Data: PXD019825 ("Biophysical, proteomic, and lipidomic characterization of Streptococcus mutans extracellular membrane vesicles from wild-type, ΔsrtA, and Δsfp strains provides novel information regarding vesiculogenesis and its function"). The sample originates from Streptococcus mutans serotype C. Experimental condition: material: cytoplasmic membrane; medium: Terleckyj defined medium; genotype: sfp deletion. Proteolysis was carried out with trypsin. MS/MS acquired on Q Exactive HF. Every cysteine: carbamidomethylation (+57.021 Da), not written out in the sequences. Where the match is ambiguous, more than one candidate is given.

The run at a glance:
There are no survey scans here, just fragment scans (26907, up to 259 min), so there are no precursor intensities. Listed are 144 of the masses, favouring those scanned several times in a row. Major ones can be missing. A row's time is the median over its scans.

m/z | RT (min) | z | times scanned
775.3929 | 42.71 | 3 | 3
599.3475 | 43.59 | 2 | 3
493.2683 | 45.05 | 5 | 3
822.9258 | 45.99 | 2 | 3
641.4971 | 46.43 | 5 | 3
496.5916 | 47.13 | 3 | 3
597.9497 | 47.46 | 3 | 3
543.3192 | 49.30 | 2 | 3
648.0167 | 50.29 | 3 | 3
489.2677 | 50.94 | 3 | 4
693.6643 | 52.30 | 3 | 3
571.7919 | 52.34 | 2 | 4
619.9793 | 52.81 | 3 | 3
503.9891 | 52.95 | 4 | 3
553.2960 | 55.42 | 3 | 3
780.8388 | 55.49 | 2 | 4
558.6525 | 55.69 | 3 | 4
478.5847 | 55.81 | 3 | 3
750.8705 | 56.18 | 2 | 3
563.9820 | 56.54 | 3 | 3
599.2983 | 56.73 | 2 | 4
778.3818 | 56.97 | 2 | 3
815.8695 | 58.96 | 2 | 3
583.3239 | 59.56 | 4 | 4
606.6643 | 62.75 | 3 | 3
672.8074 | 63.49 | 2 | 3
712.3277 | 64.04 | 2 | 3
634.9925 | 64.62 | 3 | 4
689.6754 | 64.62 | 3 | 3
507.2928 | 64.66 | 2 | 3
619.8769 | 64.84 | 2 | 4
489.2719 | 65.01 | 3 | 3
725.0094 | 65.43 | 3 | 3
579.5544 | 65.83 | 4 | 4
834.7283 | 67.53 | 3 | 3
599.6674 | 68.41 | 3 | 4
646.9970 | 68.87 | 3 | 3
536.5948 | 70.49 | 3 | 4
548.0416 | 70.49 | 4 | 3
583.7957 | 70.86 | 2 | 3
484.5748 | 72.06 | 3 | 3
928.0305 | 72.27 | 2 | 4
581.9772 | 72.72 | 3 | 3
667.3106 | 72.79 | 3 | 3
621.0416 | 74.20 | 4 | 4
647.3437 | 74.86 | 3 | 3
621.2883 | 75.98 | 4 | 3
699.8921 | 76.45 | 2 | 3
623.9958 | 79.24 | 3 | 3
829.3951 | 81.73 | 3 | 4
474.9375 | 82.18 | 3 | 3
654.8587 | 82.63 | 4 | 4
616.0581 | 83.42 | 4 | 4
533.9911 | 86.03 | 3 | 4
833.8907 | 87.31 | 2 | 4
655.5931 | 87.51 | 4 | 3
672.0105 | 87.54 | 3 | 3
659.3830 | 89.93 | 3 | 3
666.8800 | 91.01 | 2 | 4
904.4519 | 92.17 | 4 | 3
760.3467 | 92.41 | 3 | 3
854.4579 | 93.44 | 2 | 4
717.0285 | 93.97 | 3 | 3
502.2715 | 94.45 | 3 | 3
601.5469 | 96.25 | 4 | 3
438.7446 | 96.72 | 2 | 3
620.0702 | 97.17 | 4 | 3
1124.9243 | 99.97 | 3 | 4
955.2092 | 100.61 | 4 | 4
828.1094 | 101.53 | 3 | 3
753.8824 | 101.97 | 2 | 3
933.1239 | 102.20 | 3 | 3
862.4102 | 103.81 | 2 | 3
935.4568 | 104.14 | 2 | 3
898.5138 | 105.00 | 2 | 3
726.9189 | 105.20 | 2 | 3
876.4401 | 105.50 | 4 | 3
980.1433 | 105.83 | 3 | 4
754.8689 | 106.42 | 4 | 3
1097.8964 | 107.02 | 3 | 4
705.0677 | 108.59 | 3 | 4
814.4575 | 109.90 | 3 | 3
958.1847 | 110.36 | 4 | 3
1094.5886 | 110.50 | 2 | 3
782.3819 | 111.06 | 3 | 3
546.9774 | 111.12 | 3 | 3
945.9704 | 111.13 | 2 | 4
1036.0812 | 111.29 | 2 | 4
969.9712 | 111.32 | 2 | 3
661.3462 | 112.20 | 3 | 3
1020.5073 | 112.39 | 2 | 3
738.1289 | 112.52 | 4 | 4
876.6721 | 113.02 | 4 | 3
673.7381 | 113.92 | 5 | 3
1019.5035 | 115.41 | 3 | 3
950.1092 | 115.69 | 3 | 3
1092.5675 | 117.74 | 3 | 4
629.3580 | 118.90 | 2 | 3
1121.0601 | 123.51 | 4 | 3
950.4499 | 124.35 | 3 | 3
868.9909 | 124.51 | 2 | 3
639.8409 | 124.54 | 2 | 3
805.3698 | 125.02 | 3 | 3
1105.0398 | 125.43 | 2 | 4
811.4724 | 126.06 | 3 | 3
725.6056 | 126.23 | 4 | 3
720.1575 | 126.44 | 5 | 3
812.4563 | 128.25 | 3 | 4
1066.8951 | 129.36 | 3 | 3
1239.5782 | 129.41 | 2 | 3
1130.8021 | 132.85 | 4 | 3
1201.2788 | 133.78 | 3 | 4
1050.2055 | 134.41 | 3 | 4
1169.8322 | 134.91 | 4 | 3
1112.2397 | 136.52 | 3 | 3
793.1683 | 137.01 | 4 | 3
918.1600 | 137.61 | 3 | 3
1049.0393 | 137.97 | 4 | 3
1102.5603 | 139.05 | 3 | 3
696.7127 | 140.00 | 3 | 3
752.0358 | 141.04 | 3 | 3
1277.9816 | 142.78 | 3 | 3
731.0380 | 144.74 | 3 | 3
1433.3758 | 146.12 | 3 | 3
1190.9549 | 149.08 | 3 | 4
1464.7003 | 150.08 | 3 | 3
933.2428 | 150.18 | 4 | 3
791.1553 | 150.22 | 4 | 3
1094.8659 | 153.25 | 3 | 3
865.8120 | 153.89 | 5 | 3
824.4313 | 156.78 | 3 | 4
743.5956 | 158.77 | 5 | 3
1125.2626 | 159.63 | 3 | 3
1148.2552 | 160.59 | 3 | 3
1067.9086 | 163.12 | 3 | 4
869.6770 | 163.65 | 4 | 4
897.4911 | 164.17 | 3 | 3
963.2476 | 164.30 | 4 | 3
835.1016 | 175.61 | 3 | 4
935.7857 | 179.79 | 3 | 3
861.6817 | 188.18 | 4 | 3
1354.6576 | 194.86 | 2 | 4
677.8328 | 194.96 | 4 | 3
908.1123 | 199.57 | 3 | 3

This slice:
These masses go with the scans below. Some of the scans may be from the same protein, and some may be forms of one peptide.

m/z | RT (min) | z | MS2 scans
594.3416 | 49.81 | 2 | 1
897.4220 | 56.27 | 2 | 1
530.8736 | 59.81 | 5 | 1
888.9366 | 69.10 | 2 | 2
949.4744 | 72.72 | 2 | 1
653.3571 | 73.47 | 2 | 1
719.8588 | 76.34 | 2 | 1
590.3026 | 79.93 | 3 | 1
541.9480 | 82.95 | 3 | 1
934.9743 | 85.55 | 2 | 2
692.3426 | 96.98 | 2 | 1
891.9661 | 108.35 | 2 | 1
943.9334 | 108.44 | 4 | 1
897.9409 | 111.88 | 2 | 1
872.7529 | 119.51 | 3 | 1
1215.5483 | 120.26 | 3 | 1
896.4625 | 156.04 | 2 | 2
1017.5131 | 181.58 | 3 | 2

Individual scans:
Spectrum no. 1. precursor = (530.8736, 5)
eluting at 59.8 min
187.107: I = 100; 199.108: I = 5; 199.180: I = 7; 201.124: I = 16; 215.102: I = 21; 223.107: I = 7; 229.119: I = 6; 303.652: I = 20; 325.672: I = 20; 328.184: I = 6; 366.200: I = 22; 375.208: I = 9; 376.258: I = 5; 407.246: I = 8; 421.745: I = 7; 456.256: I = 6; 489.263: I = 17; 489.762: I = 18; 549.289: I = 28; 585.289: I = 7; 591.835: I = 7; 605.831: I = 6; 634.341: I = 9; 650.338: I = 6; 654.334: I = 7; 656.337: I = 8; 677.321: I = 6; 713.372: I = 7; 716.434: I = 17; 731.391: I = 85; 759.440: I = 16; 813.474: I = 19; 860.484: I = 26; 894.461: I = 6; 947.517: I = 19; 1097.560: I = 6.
Annotated peaks:
mz,ion
187.11,a2+
201.12,internal-DI-CO
215.10,b2+
229.12,internal-DI
328.18,b3+
366.20,y6++
376.26,y3+
549.29,b10++
585.29,internal-PEETK
634.34,y5+
656.34,b12++
677.32,internal-PIHDVD
713.37,y6-H2O+
731.39,y6+
894.46,y7+
1097.56,b10+
Peptide call: DVLLGHPIHDVDIASSSYPEETKK
Match confidence: probable, 90%
Alternatives: none
From: CCA-adding enzyme (cca, Q8DUL8)

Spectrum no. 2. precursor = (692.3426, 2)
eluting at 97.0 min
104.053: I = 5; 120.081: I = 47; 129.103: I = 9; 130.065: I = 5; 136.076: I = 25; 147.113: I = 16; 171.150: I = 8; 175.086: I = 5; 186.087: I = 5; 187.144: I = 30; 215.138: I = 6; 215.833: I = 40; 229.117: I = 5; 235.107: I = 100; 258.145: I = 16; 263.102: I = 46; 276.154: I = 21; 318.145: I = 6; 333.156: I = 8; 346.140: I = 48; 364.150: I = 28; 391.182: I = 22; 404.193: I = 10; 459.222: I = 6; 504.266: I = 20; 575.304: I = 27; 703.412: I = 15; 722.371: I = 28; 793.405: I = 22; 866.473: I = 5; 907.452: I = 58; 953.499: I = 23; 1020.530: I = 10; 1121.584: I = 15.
Annotated peaks:
mz,ion
120.08,imm. F
129.10,y1-H2O+
147.11,y1+
186.09,internal-NA
187.14,internal-TI-CO
215.14,internal-TI
229.12,internal-LD
235.11,a2+
258.15,y2-H2O+
263.10,b2+
276.15,y2+
333.16,internal-NAF
346.14,b3-H2O+
364.15,b3+
391.18,y3+
404.19,internal-NAFA
459.22,b4-H2O+
504.27,y4+
575.30,y5+
722.37,y6+
793.41,y7+
907.45,y8+
1020.53,y9+
1121.58,y10+
Peptide call: DFTINAFALDEK
Match confidence: confident, 99%
Alternatives: none
From: CCA-adding enzyme (cca, Q8DUL8)

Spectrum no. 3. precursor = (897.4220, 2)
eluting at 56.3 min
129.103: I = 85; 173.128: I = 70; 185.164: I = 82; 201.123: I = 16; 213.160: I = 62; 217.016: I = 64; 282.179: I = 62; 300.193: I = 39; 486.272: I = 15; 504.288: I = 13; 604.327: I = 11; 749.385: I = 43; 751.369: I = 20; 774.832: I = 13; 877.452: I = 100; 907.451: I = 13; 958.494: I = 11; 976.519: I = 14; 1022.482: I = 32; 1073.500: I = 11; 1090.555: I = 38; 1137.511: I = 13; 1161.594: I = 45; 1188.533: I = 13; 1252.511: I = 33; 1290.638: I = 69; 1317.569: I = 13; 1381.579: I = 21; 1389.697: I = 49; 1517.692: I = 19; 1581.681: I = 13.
Annotated peaks:
mz,ion
129.10,y1-H2O+
185.16,a2+
213.16,b2+
282.18,b3-H2O+
300.19,b3+
604.33,y5+
751.37,y6+
907.45,y8+
1022.48,y9+
1137.51,y10+
1188.53,y11-CH4SO+
1381.58,y12+
1517.69,y14-CH4SO+
1581.68,y14+
Peptide call: IVSIEDDN[Deamidated]GVM[Oxidation]QDTIK
Match confidence: confident, 99%
Alternatives: none
From: Nicotinate phosphoribosyltransferase (IGS65_005590, A0AAX1K0Z5)

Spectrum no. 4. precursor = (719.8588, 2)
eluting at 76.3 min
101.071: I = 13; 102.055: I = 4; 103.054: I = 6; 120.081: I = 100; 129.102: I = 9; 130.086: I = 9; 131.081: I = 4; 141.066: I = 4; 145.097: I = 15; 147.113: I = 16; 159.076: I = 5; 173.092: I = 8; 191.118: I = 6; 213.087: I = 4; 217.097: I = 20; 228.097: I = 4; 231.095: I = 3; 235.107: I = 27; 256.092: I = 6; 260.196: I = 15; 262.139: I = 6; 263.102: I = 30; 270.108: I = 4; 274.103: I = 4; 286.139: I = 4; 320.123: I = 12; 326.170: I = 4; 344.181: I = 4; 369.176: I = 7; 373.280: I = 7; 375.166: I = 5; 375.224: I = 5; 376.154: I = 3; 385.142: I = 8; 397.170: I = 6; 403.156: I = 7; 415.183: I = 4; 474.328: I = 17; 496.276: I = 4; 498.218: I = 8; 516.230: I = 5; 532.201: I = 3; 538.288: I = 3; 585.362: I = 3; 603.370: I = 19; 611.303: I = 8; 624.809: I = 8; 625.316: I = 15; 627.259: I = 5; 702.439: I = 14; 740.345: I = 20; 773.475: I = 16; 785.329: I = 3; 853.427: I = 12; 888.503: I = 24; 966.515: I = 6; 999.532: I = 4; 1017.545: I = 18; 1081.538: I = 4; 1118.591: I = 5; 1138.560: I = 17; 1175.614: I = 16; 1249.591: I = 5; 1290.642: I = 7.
Annotated peaks:
mz,ion
101.07,imm. Q
129.10,y1-H2O+
130.09,y1-NH3+
145.10,a2+
147.11,y1+
173.09,b2+
262.14,y2+
286.14,internal-GDL
375.22,y3+
538.29,y4+
624.81,y11-H2O++
625.32,y5+
740.35,y6+
853.43,y7+
966.52,y8+
1081.54,y9+
1138.56,y10+
1249.59,y11-NH3+
Peptide call: TAQGDLIDSYLDK
Match confidence: confident, 99%
Alternatives: none
From: ATP synthase subunit b (atpF, P95785)
Probable second peptide in the scan: FDGTEDAVETIIK, charge 2, m/z 719.36; its peaks: y2+ 260.20, b2+ 263.10, b3+ 320.12, y3+ 373.28, y4+ 474.33, y5+ 603.37, y6+ 702.44, y7+ 773.48, y8+ 888.50, y9+ 1017.55, y10+ 1118.59, y11+ 1175.61, y12+ 1290.64

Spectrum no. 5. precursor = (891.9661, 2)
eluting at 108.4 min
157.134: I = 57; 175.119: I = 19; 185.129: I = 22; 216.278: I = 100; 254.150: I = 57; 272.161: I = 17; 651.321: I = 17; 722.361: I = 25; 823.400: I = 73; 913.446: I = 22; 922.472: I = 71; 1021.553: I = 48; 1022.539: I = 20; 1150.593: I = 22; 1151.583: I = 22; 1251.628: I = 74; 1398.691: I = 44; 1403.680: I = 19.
Annotated peaks:
mz,ion
157.13,a2+
175.12,y1+
185.13,b2+
254.15,b3-H2O+
272.16,b3+
651.32,y6+
722.36,y7+
823.40,y8+
922.47,y9+
1021.55,y10+
1150.59,y11+
1251.63,y12+
1398.69,y13+
Peptide call: IASLFTEVVTASNGFAR
Match confidence: probable, 90%
Alternatives: none
From: HAD-IA family hydrolase (IGS65_001930, A0AAX1K3B5)

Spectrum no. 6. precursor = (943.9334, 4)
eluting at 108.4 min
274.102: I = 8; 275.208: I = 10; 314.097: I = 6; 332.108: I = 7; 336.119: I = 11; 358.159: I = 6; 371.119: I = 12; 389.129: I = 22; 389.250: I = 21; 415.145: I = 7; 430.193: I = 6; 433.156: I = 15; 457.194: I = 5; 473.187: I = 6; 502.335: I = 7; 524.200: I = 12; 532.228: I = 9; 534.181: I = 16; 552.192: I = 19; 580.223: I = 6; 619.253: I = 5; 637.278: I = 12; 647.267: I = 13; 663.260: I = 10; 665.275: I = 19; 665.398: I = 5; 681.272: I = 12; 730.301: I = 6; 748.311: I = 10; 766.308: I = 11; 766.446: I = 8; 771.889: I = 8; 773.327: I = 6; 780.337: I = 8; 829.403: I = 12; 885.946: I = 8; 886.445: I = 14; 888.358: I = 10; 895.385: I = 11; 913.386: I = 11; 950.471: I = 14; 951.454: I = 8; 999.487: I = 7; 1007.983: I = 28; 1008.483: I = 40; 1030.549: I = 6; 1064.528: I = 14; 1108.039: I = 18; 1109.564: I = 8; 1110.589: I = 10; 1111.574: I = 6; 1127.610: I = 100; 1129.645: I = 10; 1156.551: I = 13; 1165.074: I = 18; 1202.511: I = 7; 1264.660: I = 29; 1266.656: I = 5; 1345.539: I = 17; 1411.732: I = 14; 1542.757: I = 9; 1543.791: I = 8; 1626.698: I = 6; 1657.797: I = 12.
Annotated peaks:
mz,ion
274.10,b3+
275.21,y2+
314.10,internal-DTD-H2O
332.11,internal-DTD
336.12,internal-GDY
358.16,internal-LDE
371.12,b4-H2O+
389.13,b4+
389.25,y3+
430.19,internal-TDVN
433.16,internal-TDTD
473.19,internal-DEID
502.34,y4+
524.20,a5+
534.18,b5-H2O+
552.19,b5+
637.28,a6+
647.27,b6-H2O+
665.28,b6+
665.40,y5+
748.31,b7-H2O+
766.45,y6+
771.89,y12++
829.40,y13++
885.95,y14++
886.45,y14++ M+1
895.39,b8-H2O+
913.39,b8+
950.47,y15++
1007.98,y16++
1008.48,y16++ M+1
1030.55,y8+
1064.53,y17++
1108.04,y18++
1110.59,y9-NH3+
1127.61,y9+
1156.55,y19-NH3++
1165.07,y19++
1264.66,y10+
1345.54,b12+
1411.73,y11+
1542.76,y12+
1657.80,y13+
Peptide call: SEGDYITFTDTDVNSLDEIDMFHPTYTYINKK
Match confidence: confident, 99%
Alternatives: none
From: Nicotinate phosphoribosyltransferase (IGS65_005590, A0AAX1K0Z5)

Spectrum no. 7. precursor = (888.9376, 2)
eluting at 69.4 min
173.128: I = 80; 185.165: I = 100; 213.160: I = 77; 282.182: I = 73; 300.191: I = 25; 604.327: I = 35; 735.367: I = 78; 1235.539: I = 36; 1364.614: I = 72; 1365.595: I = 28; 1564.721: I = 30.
Compared with scan 3, this peptide measures about 16.97 Da lighter. The peaks in common include scan 3's b2+, b3+ and y5+. Shifted by that mass: scan 3's y12+ to 1364.61, y14+ to 1564.72.
Annotated peaks:
mz,ion
185.17,a2+
213.16,b2+
282.18,b3-H2O+
300.19,b3+
604.33,y5+
735.37,y6+
1235.54,y11+
1364.61,y12+
1564.72,y14+
Peptide call: IVSIEDDNGVMQDTIK
Match confidence: probable, 90%
Alternatives: none
From: Nicotinate phosphoribosyltransferase (IGS65_005590, A0AAX1K0Z5)

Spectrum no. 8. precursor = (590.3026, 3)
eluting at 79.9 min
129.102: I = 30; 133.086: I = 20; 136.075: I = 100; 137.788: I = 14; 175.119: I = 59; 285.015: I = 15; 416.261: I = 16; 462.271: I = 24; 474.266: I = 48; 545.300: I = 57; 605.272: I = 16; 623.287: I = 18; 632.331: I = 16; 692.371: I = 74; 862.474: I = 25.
Annotated peaks:
mz,ion
136.08,imm. Y
175.12,y1+
474.27,y4+
545.30,y5+
692.37,y6+
862.47,y8+
Peptide call: KEPFANGYAVFAGLER
Match confidence: probable, 90%
Alternatives: none
From: Nicotinate phosphoribosyltransferase (IGS65_005590, A0AAX1K0Z5)

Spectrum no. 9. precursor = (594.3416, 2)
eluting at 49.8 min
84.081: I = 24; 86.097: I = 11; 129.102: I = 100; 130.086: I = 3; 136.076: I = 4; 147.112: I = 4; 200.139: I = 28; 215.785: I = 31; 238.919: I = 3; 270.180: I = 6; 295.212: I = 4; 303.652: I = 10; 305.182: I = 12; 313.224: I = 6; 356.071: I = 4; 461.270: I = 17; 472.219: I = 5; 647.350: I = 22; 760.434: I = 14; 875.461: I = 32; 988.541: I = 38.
Annotated peaks:
mz,ion
84.08,imm. K-NH3
86.10,imm. L/I
129.10,y1-H2O+
130.09,y1-NH3+
147.11,y1+
200.14,b2+
295.21,b3-H2O+
305.18,y3+
313.22,b3+
461.27,y5+
472.22,internal-DIWG
647.35,y6+
760.43,y7+
875.46,y8+
988.54,y9+
Peptide call: AKIDIWGVGTK
Match confidence: confident, 99%
Alternatives: none
From: Nicotinate phosphoribosyltransferase (IGS65_005590, A0AAX1K0Z5)

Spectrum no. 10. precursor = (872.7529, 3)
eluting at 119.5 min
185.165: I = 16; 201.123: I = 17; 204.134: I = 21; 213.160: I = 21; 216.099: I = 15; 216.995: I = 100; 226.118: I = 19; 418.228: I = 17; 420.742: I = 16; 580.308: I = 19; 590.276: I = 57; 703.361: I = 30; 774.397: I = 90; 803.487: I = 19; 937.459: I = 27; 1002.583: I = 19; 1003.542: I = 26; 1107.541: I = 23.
Annotated peaks:
mz,ion
204.13,y2+
216.10,internal-NT
418.23,y4+
590.28,y6+
703.36,y7+
774.40,y8+
937.46,y9+
Peptide call: GFIATDAFENTNVEGLYALGDVN[Deamidated]GK
Match confidence: probable, 90%
Alternatives: none
From: Glutathione reductase (gorA, A0AAX1K4L9)

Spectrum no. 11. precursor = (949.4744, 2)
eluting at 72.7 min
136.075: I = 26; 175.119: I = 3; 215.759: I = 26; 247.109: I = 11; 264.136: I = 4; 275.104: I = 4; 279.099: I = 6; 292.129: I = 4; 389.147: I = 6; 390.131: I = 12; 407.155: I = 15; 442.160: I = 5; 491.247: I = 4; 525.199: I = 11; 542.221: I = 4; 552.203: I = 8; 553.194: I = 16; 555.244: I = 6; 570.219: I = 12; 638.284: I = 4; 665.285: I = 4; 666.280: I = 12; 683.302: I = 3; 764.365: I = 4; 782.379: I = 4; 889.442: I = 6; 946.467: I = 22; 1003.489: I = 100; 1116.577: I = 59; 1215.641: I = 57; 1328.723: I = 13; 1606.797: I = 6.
Annotated peaks:
mz,ion
136.08,imm. Y
175.12,y1+
264.14,a2+
275.10,b2-NH3+
279.10,internal-YD
292.13,b2+
389.15,b3-H2O+
390.13,b3-NH3+
407.16,b3+
442.16,internal-YDY
491.25,internal-DYIV
542.22,a4+
552.20,b4-H2O+
553.19,b4-NH3+
555.24,internal-YDYI
570.22,b4+
665.29,b5-H2O+
666.28,b5-NH3+
683.30,b5+
764.37,b6-H2O+
782.38,b6+
889.44,y10+
946.47,y11+
1003.49,y12+
1116.58,y13+
1215.64,y14+
1328.72,y15+
1606.80,y17+
Peptide call: QYDYIVIGGGSGGIASANR
Match confidence: confident, 99%
Alternatives: none
From: Glutathione reductase (gorA, A0AAX1K4L9)

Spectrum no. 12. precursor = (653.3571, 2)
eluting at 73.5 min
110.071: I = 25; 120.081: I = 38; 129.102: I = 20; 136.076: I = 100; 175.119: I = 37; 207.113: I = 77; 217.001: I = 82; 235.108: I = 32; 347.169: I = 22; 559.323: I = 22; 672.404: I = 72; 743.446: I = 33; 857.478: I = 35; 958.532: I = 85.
Annotated peaks:
mz,ion
136.08,imm. Y
175.12,y1+
207.11,a2+
235.11,b2+
347.17,y3+
559.32,y5+
672.40,y6+
743.45,y7+
857.48,y8+
958.53,y9+
Peptide call: YALTNALVIGDR
Match confidence: probable, 90%
Alternatives: none
From: a variant or close relative of HAD-IA family hydrolase (IGS65_001930, A0AAX1K3B5)

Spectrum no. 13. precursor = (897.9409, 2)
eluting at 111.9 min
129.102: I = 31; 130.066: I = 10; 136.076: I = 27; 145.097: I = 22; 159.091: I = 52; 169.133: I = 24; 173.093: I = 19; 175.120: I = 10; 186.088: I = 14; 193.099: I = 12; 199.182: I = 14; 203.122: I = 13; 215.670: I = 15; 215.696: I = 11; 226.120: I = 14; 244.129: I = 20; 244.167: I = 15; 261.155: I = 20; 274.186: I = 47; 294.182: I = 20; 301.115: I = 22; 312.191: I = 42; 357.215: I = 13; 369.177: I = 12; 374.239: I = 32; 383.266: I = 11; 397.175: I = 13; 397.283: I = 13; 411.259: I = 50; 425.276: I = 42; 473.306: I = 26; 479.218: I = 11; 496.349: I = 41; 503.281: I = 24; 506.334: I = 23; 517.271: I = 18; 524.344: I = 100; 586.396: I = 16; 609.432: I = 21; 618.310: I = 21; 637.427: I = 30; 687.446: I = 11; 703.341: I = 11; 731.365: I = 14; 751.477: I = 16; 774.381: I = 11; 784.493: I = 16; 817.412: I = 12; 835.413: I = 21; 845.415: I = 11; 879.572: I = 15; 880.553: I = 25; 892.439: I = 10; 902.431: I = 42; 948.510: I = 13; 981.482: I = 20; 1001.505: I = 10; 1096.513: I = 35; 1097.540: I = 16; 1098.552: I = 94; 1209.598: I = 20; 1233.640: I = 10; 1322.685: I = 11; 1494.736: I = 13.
Relative to scan 4, the neutral mass is about 356.16 Da heavier. Recurring here: that scan's b2+. Shifted by that mass: scan 4's y1+ to 503.28 (y5+ here), y2+ to 618.31 (y6+ here), y5+ to 981.48 (y9+ here), y6+ to 1096.51 (y10+ here), y7+ to 1209.60 (y11+ here).
Annotated peaks:
mz,ion
136.08,imm. Y
145.10,a2+
173.09,b2+
503.28,y5+
618.31,y6+
981.48,y9+
1096.51,y10+
1209.60,y11+
1322.69,y12+
1494.74,y14+
Peptide call: TAQGDLIDSYLDKLGDA
Match confidence: probable, 90%
Alternatives: none
From: ATP synthase subunit b (atpF, P95785)

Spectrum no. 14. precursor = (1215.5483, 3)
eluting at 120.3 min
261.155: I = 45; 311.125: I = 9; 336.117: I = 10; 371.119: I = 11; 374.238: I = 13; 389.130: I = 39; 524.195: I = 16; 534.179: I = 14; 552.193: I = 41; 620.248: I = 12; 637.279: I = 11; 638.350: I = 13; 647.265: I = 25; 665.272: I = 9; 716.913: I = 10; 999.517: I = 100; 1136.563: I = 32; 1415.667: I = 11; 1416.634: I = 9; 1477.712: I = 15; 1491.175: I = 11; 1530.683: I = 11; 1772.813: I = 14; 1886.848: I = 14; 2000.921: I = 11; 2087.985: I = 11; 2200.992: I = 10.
Relative to scan 6, the neutral mass is about 128.08 Da lighter. Shared peaks include that scan's b4+, b5+ and b6+. Moved by the same mass: scan 6's y6+ to 638.35 (y5+ here), y9+ to 999.52 (y8+ here), y10+ to 1136.56 (y9+ here).
Annotated peaks:
mz,ion
261.16,y2+
336.12,internal-GDY
371.12,b4-H2O+
374.24,y3+
389.13,b4+
524.20,a5+
534.18,b5-H2O+
552.19,b5+
637.28,a6+
638.35,y5+
647.27,b6-H2O+
665.27,b6+
999.52,y8+
1136.56,y9+
1886.85,y15+
2200.99,y18+
Peptide call: SEGDYITFTDTDVNSLDEIDMFHPTYTYINK
Match confidence: probable, 90%
Alternatives: none
From: Nicotinate phosphoribosyltransferase (IGS65_005590, A0AAX1K0Z5)

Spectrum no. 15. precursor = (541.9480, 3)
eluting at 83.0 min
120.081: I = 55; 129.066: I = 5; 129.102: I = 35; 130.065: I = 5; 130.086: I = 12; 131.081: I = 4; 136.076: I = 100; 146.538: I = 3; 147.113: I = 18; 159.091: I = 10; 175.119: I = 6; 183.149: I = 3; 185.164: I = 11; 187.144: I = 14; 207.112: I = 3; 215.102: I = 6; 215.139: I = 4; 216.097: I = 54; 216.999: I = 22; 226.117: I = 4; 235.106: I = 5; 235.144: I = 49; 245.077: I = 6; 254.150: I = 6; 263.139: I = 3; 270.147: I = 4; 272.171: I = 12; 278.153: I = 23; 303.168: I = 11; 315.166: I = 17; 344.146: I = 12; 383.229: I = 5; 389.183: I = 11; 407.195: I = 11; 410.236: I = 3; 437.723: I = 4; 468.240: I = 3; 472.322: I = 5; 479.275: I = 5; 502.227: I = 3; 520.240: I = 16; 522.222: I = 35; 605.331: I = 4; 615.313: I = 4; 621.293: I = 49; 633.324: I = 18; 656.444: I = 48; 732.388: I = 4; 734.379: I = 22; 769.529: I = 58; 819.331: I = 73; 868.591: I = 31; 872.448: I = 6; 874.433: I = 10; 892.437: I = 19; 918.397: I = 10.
Annotated peaks:
mz,ion
120.08,imm. F
129.10,y1-H2O+
130.09,y1-NH3+
147.11,y1+
235.11,a2+
278.15,y2+
344.15,internal-VDE
389.18,y3-H2O+
407.20,y3+
437.72,y8-H2O++
502.23,b4-H2O+
520.24,b4+
522.22,y4+
605.33,a5+
615.31,b5-H2O+
621.29,y5+
633.32,b5+
732.39,b6+
734.38,y6+
872.45,b8-H2O+
874.43,y8-H2O+
892.44,y8+
Peptide call: FDKEIVGTLVDEMK
Match confidence: confident, 99%
Alternatives: none
From: Glutathione reductase (gorA, A0AAX1K4L9)
Probable second peptide in the scan: TNVLIAAIIR, charge 2, m/z 542.35; its peaks: y1+ 175.12, b2+ 216.10, b3+ 315.17, y4+ 472.32, y6+ 656.44, y7+ 769.53, y8+ 868.59

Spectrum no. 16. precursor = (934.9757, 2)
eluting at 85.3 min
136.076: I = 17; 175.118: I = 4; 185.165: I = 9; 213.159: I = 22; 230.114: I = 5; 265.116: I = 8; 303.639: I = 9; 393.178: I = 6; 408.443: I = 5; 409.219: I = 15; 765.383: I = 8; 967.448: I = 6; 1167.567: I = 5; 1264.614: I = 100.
Annotated peaks:
mz,ion
136.08,imm. Y
175.12,y1+
185.17,a2+
213.16,b2+
230.11,internal-TQ
265.12,internal-YT
393.18,internal-YTQ
409.22,y3+
765.38,y6+
967.45,y8+
1167.57,y10+
1264.61,y11+
Peptide call: LVYTQPSLSDIQDYAR
Match confidence: probable, 90%
Alternatives: none
From: Nicotinate phosphoribosyltransferase (IGS65_005590, A0AAX1K0Z5)

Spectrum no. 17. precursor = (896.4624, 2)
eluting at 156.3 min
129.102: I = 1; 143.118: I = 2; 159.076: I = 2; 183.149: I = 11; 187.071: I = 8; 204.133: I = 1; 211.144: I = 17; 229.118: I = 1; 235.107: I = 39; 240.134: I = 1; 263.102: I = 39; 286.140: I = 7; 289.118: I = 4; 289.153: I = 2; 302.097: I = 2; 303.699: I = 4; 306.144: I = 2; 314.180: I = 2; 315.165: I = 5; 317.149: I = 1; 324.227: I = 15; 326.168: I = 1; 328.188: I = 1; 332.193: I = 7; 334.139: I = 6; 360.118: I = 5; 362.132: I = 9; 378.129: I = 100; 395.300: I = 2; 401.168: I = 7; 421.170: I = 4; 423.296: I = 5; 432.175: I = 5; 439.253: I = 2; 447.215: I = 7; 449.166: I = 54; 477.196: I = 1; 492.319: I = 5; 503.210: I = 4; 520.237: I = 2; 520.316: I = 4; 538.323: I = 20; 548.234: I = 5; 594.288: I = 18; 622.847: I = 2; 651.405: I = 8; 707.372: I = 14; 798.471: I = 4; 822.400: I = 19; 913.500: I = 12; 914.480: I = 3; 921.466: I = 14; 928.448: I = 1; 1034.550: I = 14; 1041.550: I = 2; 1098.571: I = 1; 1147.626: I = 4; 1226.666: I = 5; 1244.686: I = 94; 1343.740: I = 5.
Annotated peaks:
mz,ion
129.10,y1-H2O+
159.08,internal-DA-CO
183.15,internal-PL-CO
187.07,internal-DA
204.13,y2+
211.14,internal-PL
229.12,internal-DI
235.11,a2+
263.10,b2+
286.14,internal-DAV
314.18,y3-H2O+
315.17,y3-NH3+
324.23,internal-PLL
328.19,internal-LVD
332.19,y3+
334.14,internal-FDA
360.12,b3-H2O+
378.13,b3+
421.17,a4+
423.30,internal-VPLL
447.22,y4+
449.17,b4+
520.24,a5+
538.32,internal-PLLVD
548.23,b5+
594.29,y5+
622.85,y11++
651.41,internal-PLLVDI
707.37,y6+
822.40,y7+
921.47,y8+
1034.55,y9+
1147.63,y10+
1226.67,y11-H2O+
1244.69,y11+
Peptide call: DFDAVPLLVDIFDQGK
Match confidence: confident, 99%
Alternatives: none
From: Nicotinate phosphoribosyltransferase (IGS65_005590, A0AAX1K0Z5)

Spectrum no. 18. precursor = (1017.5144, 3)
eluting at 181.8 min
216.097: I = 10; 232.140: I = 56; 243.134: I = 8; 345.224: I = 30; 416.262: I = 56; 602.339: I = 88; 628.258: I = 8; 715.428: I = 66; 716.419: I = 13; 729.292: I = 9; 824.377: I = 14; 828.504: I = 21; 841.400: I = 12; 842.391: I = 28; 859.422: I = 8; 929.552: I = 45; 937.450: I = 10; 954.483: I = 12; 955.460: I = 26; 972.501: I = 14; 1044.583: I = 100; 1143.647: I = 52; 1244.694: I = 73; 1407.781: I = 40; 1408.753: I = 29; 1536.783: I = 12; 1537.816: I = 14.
Annotated peaks:
mz,ion
216.10,b2+
232.14,y2+
243.13,internal-LE
345.22,y3+
416.26,y4+
602.34,y5+
628.26,b6-NH3+
715.43,y6+
729.29,b7-NH3+
828.50,y7+
841.40,b8-H2O+
842.39,b8-NH3+
859.42,b8+
929.55,y8+
954.48,b9-H2O+
955.46,b9-NH3+
972.50,b9+
1044.58,y9+
1143.65,y10+
1244.69,y11+
1407.78,y12+
1536.78,y13+
Peptide call: NTDNSLTLILENGEEYTVDTLIWAIGR
Match confidence: confident, 99%
Alternatives: none
From: Glutathione reductase (gorA, A0AAX1K4L9)

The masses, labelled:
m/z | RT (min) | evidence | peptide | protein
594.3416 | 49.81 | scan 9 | AKIDIWGVGTK | Nicotinate phosphoribosyltransferase (A0AAX1K0Z5)
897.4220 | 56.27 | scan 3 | IVSIEDDN[Deamidated]GVM[Oxidation]QDTIK | Nicotinate phosphoribosyltransferase (A0AAX1K0Z5)
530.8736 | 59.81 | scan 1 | DVLLGHPIHDVDIASSSYPEETKK | cca
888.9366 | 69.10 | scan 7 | IVSIEDDNGVMQDTIK | Nicotinate phosphoribosyltransferase (A0AAX1K0Z5)
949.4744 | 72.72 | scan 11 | QYDYIVIGGGSGGIASANR | gorA
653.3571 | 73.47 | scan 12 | YALTNALVIGDR | a variant or close relative of HAD-IA family hydrolase (A0AAX1K3B5)
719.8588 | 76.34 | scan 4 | TAQGDLIDSYLDK | atpF
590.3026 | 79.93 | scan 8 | KEPFANGYAVFAGLER | Nicotinate phosphoribosyltransferase (A0AAX1K0Z5)
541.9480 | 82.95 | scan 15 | FDKEIVGTLVDEMK | gorA
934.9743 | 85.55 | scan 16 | LVYTQPSLSDIQDYAR | Nicotinate phosphoribosyltransferase (A0AAX1K0Z5)
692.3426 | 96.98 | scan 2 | DFTINAFALDEK | cca
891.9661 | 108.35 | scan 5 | IASLFTEVVTASNGFAR | HAD-IA family hydrolase (A0AAX1K3B5)
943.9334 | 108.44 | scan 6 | SEGDYITFTDTDVNSLDEIDMFHPTYTYINKK | Nicotinate phosphoribosyltransferase (A0AAX1K0Z5)
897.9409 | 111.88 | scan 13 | TAQGDLIDSYLDKLGDA | atpF
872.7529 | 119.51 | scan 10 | GFIATDAFENTNVEGLYALGDVN[Deamidated]GK | gorA
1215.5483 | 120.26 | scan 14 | SEGDYITFTDTDVNSLDEIDMFHPTYTYINK | Nicotinate phosphoribosyltransferase (A0AAX1K0Z5)
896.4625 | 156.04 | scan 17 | DFDAVPLLVDIFDQGK | Nicotinate phosphoribosyltransferase (A0AAX1K0Z5)
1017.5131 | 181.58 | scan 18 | NTDNSLTLILENGEEYTVDTLIWAIGR | gorA

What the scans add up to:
- Scans 1 and 2: 2 peptides of CCA-adding enzyme (cca, Q8DUL8). These scans cover residues 36-59 and 117-128 of its 401 residues.
- Scans 3, 6, 7, 8, 9, 14, 16 and 17: 7 peptides of Nicotinate phosphoribosyltransferase (IGS65_005590, A0AAX1K0Z5). These scans cover residues 40-55, 304-314, 330-345, 372-403 and 406-437 of its 486 residues.
- Scans 4 and 13: 2 peptides of ATP synthase subunit b (atpF, P95785). These scans cover residues 149-165 of its 165 residues.
- Scans 5 and 12: 2 peptides of HAD-IA family hydrolase (IGS65_001930, A0AAX1K3B5) or of its close relatives.
- Scans 10, 11, 15 and 18: 4 peptides of Glutathione reductase (gorA, A0AAX1K4L9). These scans cover residues 4-22, 206-219, 237-263 and 283-307 of its 450 residues.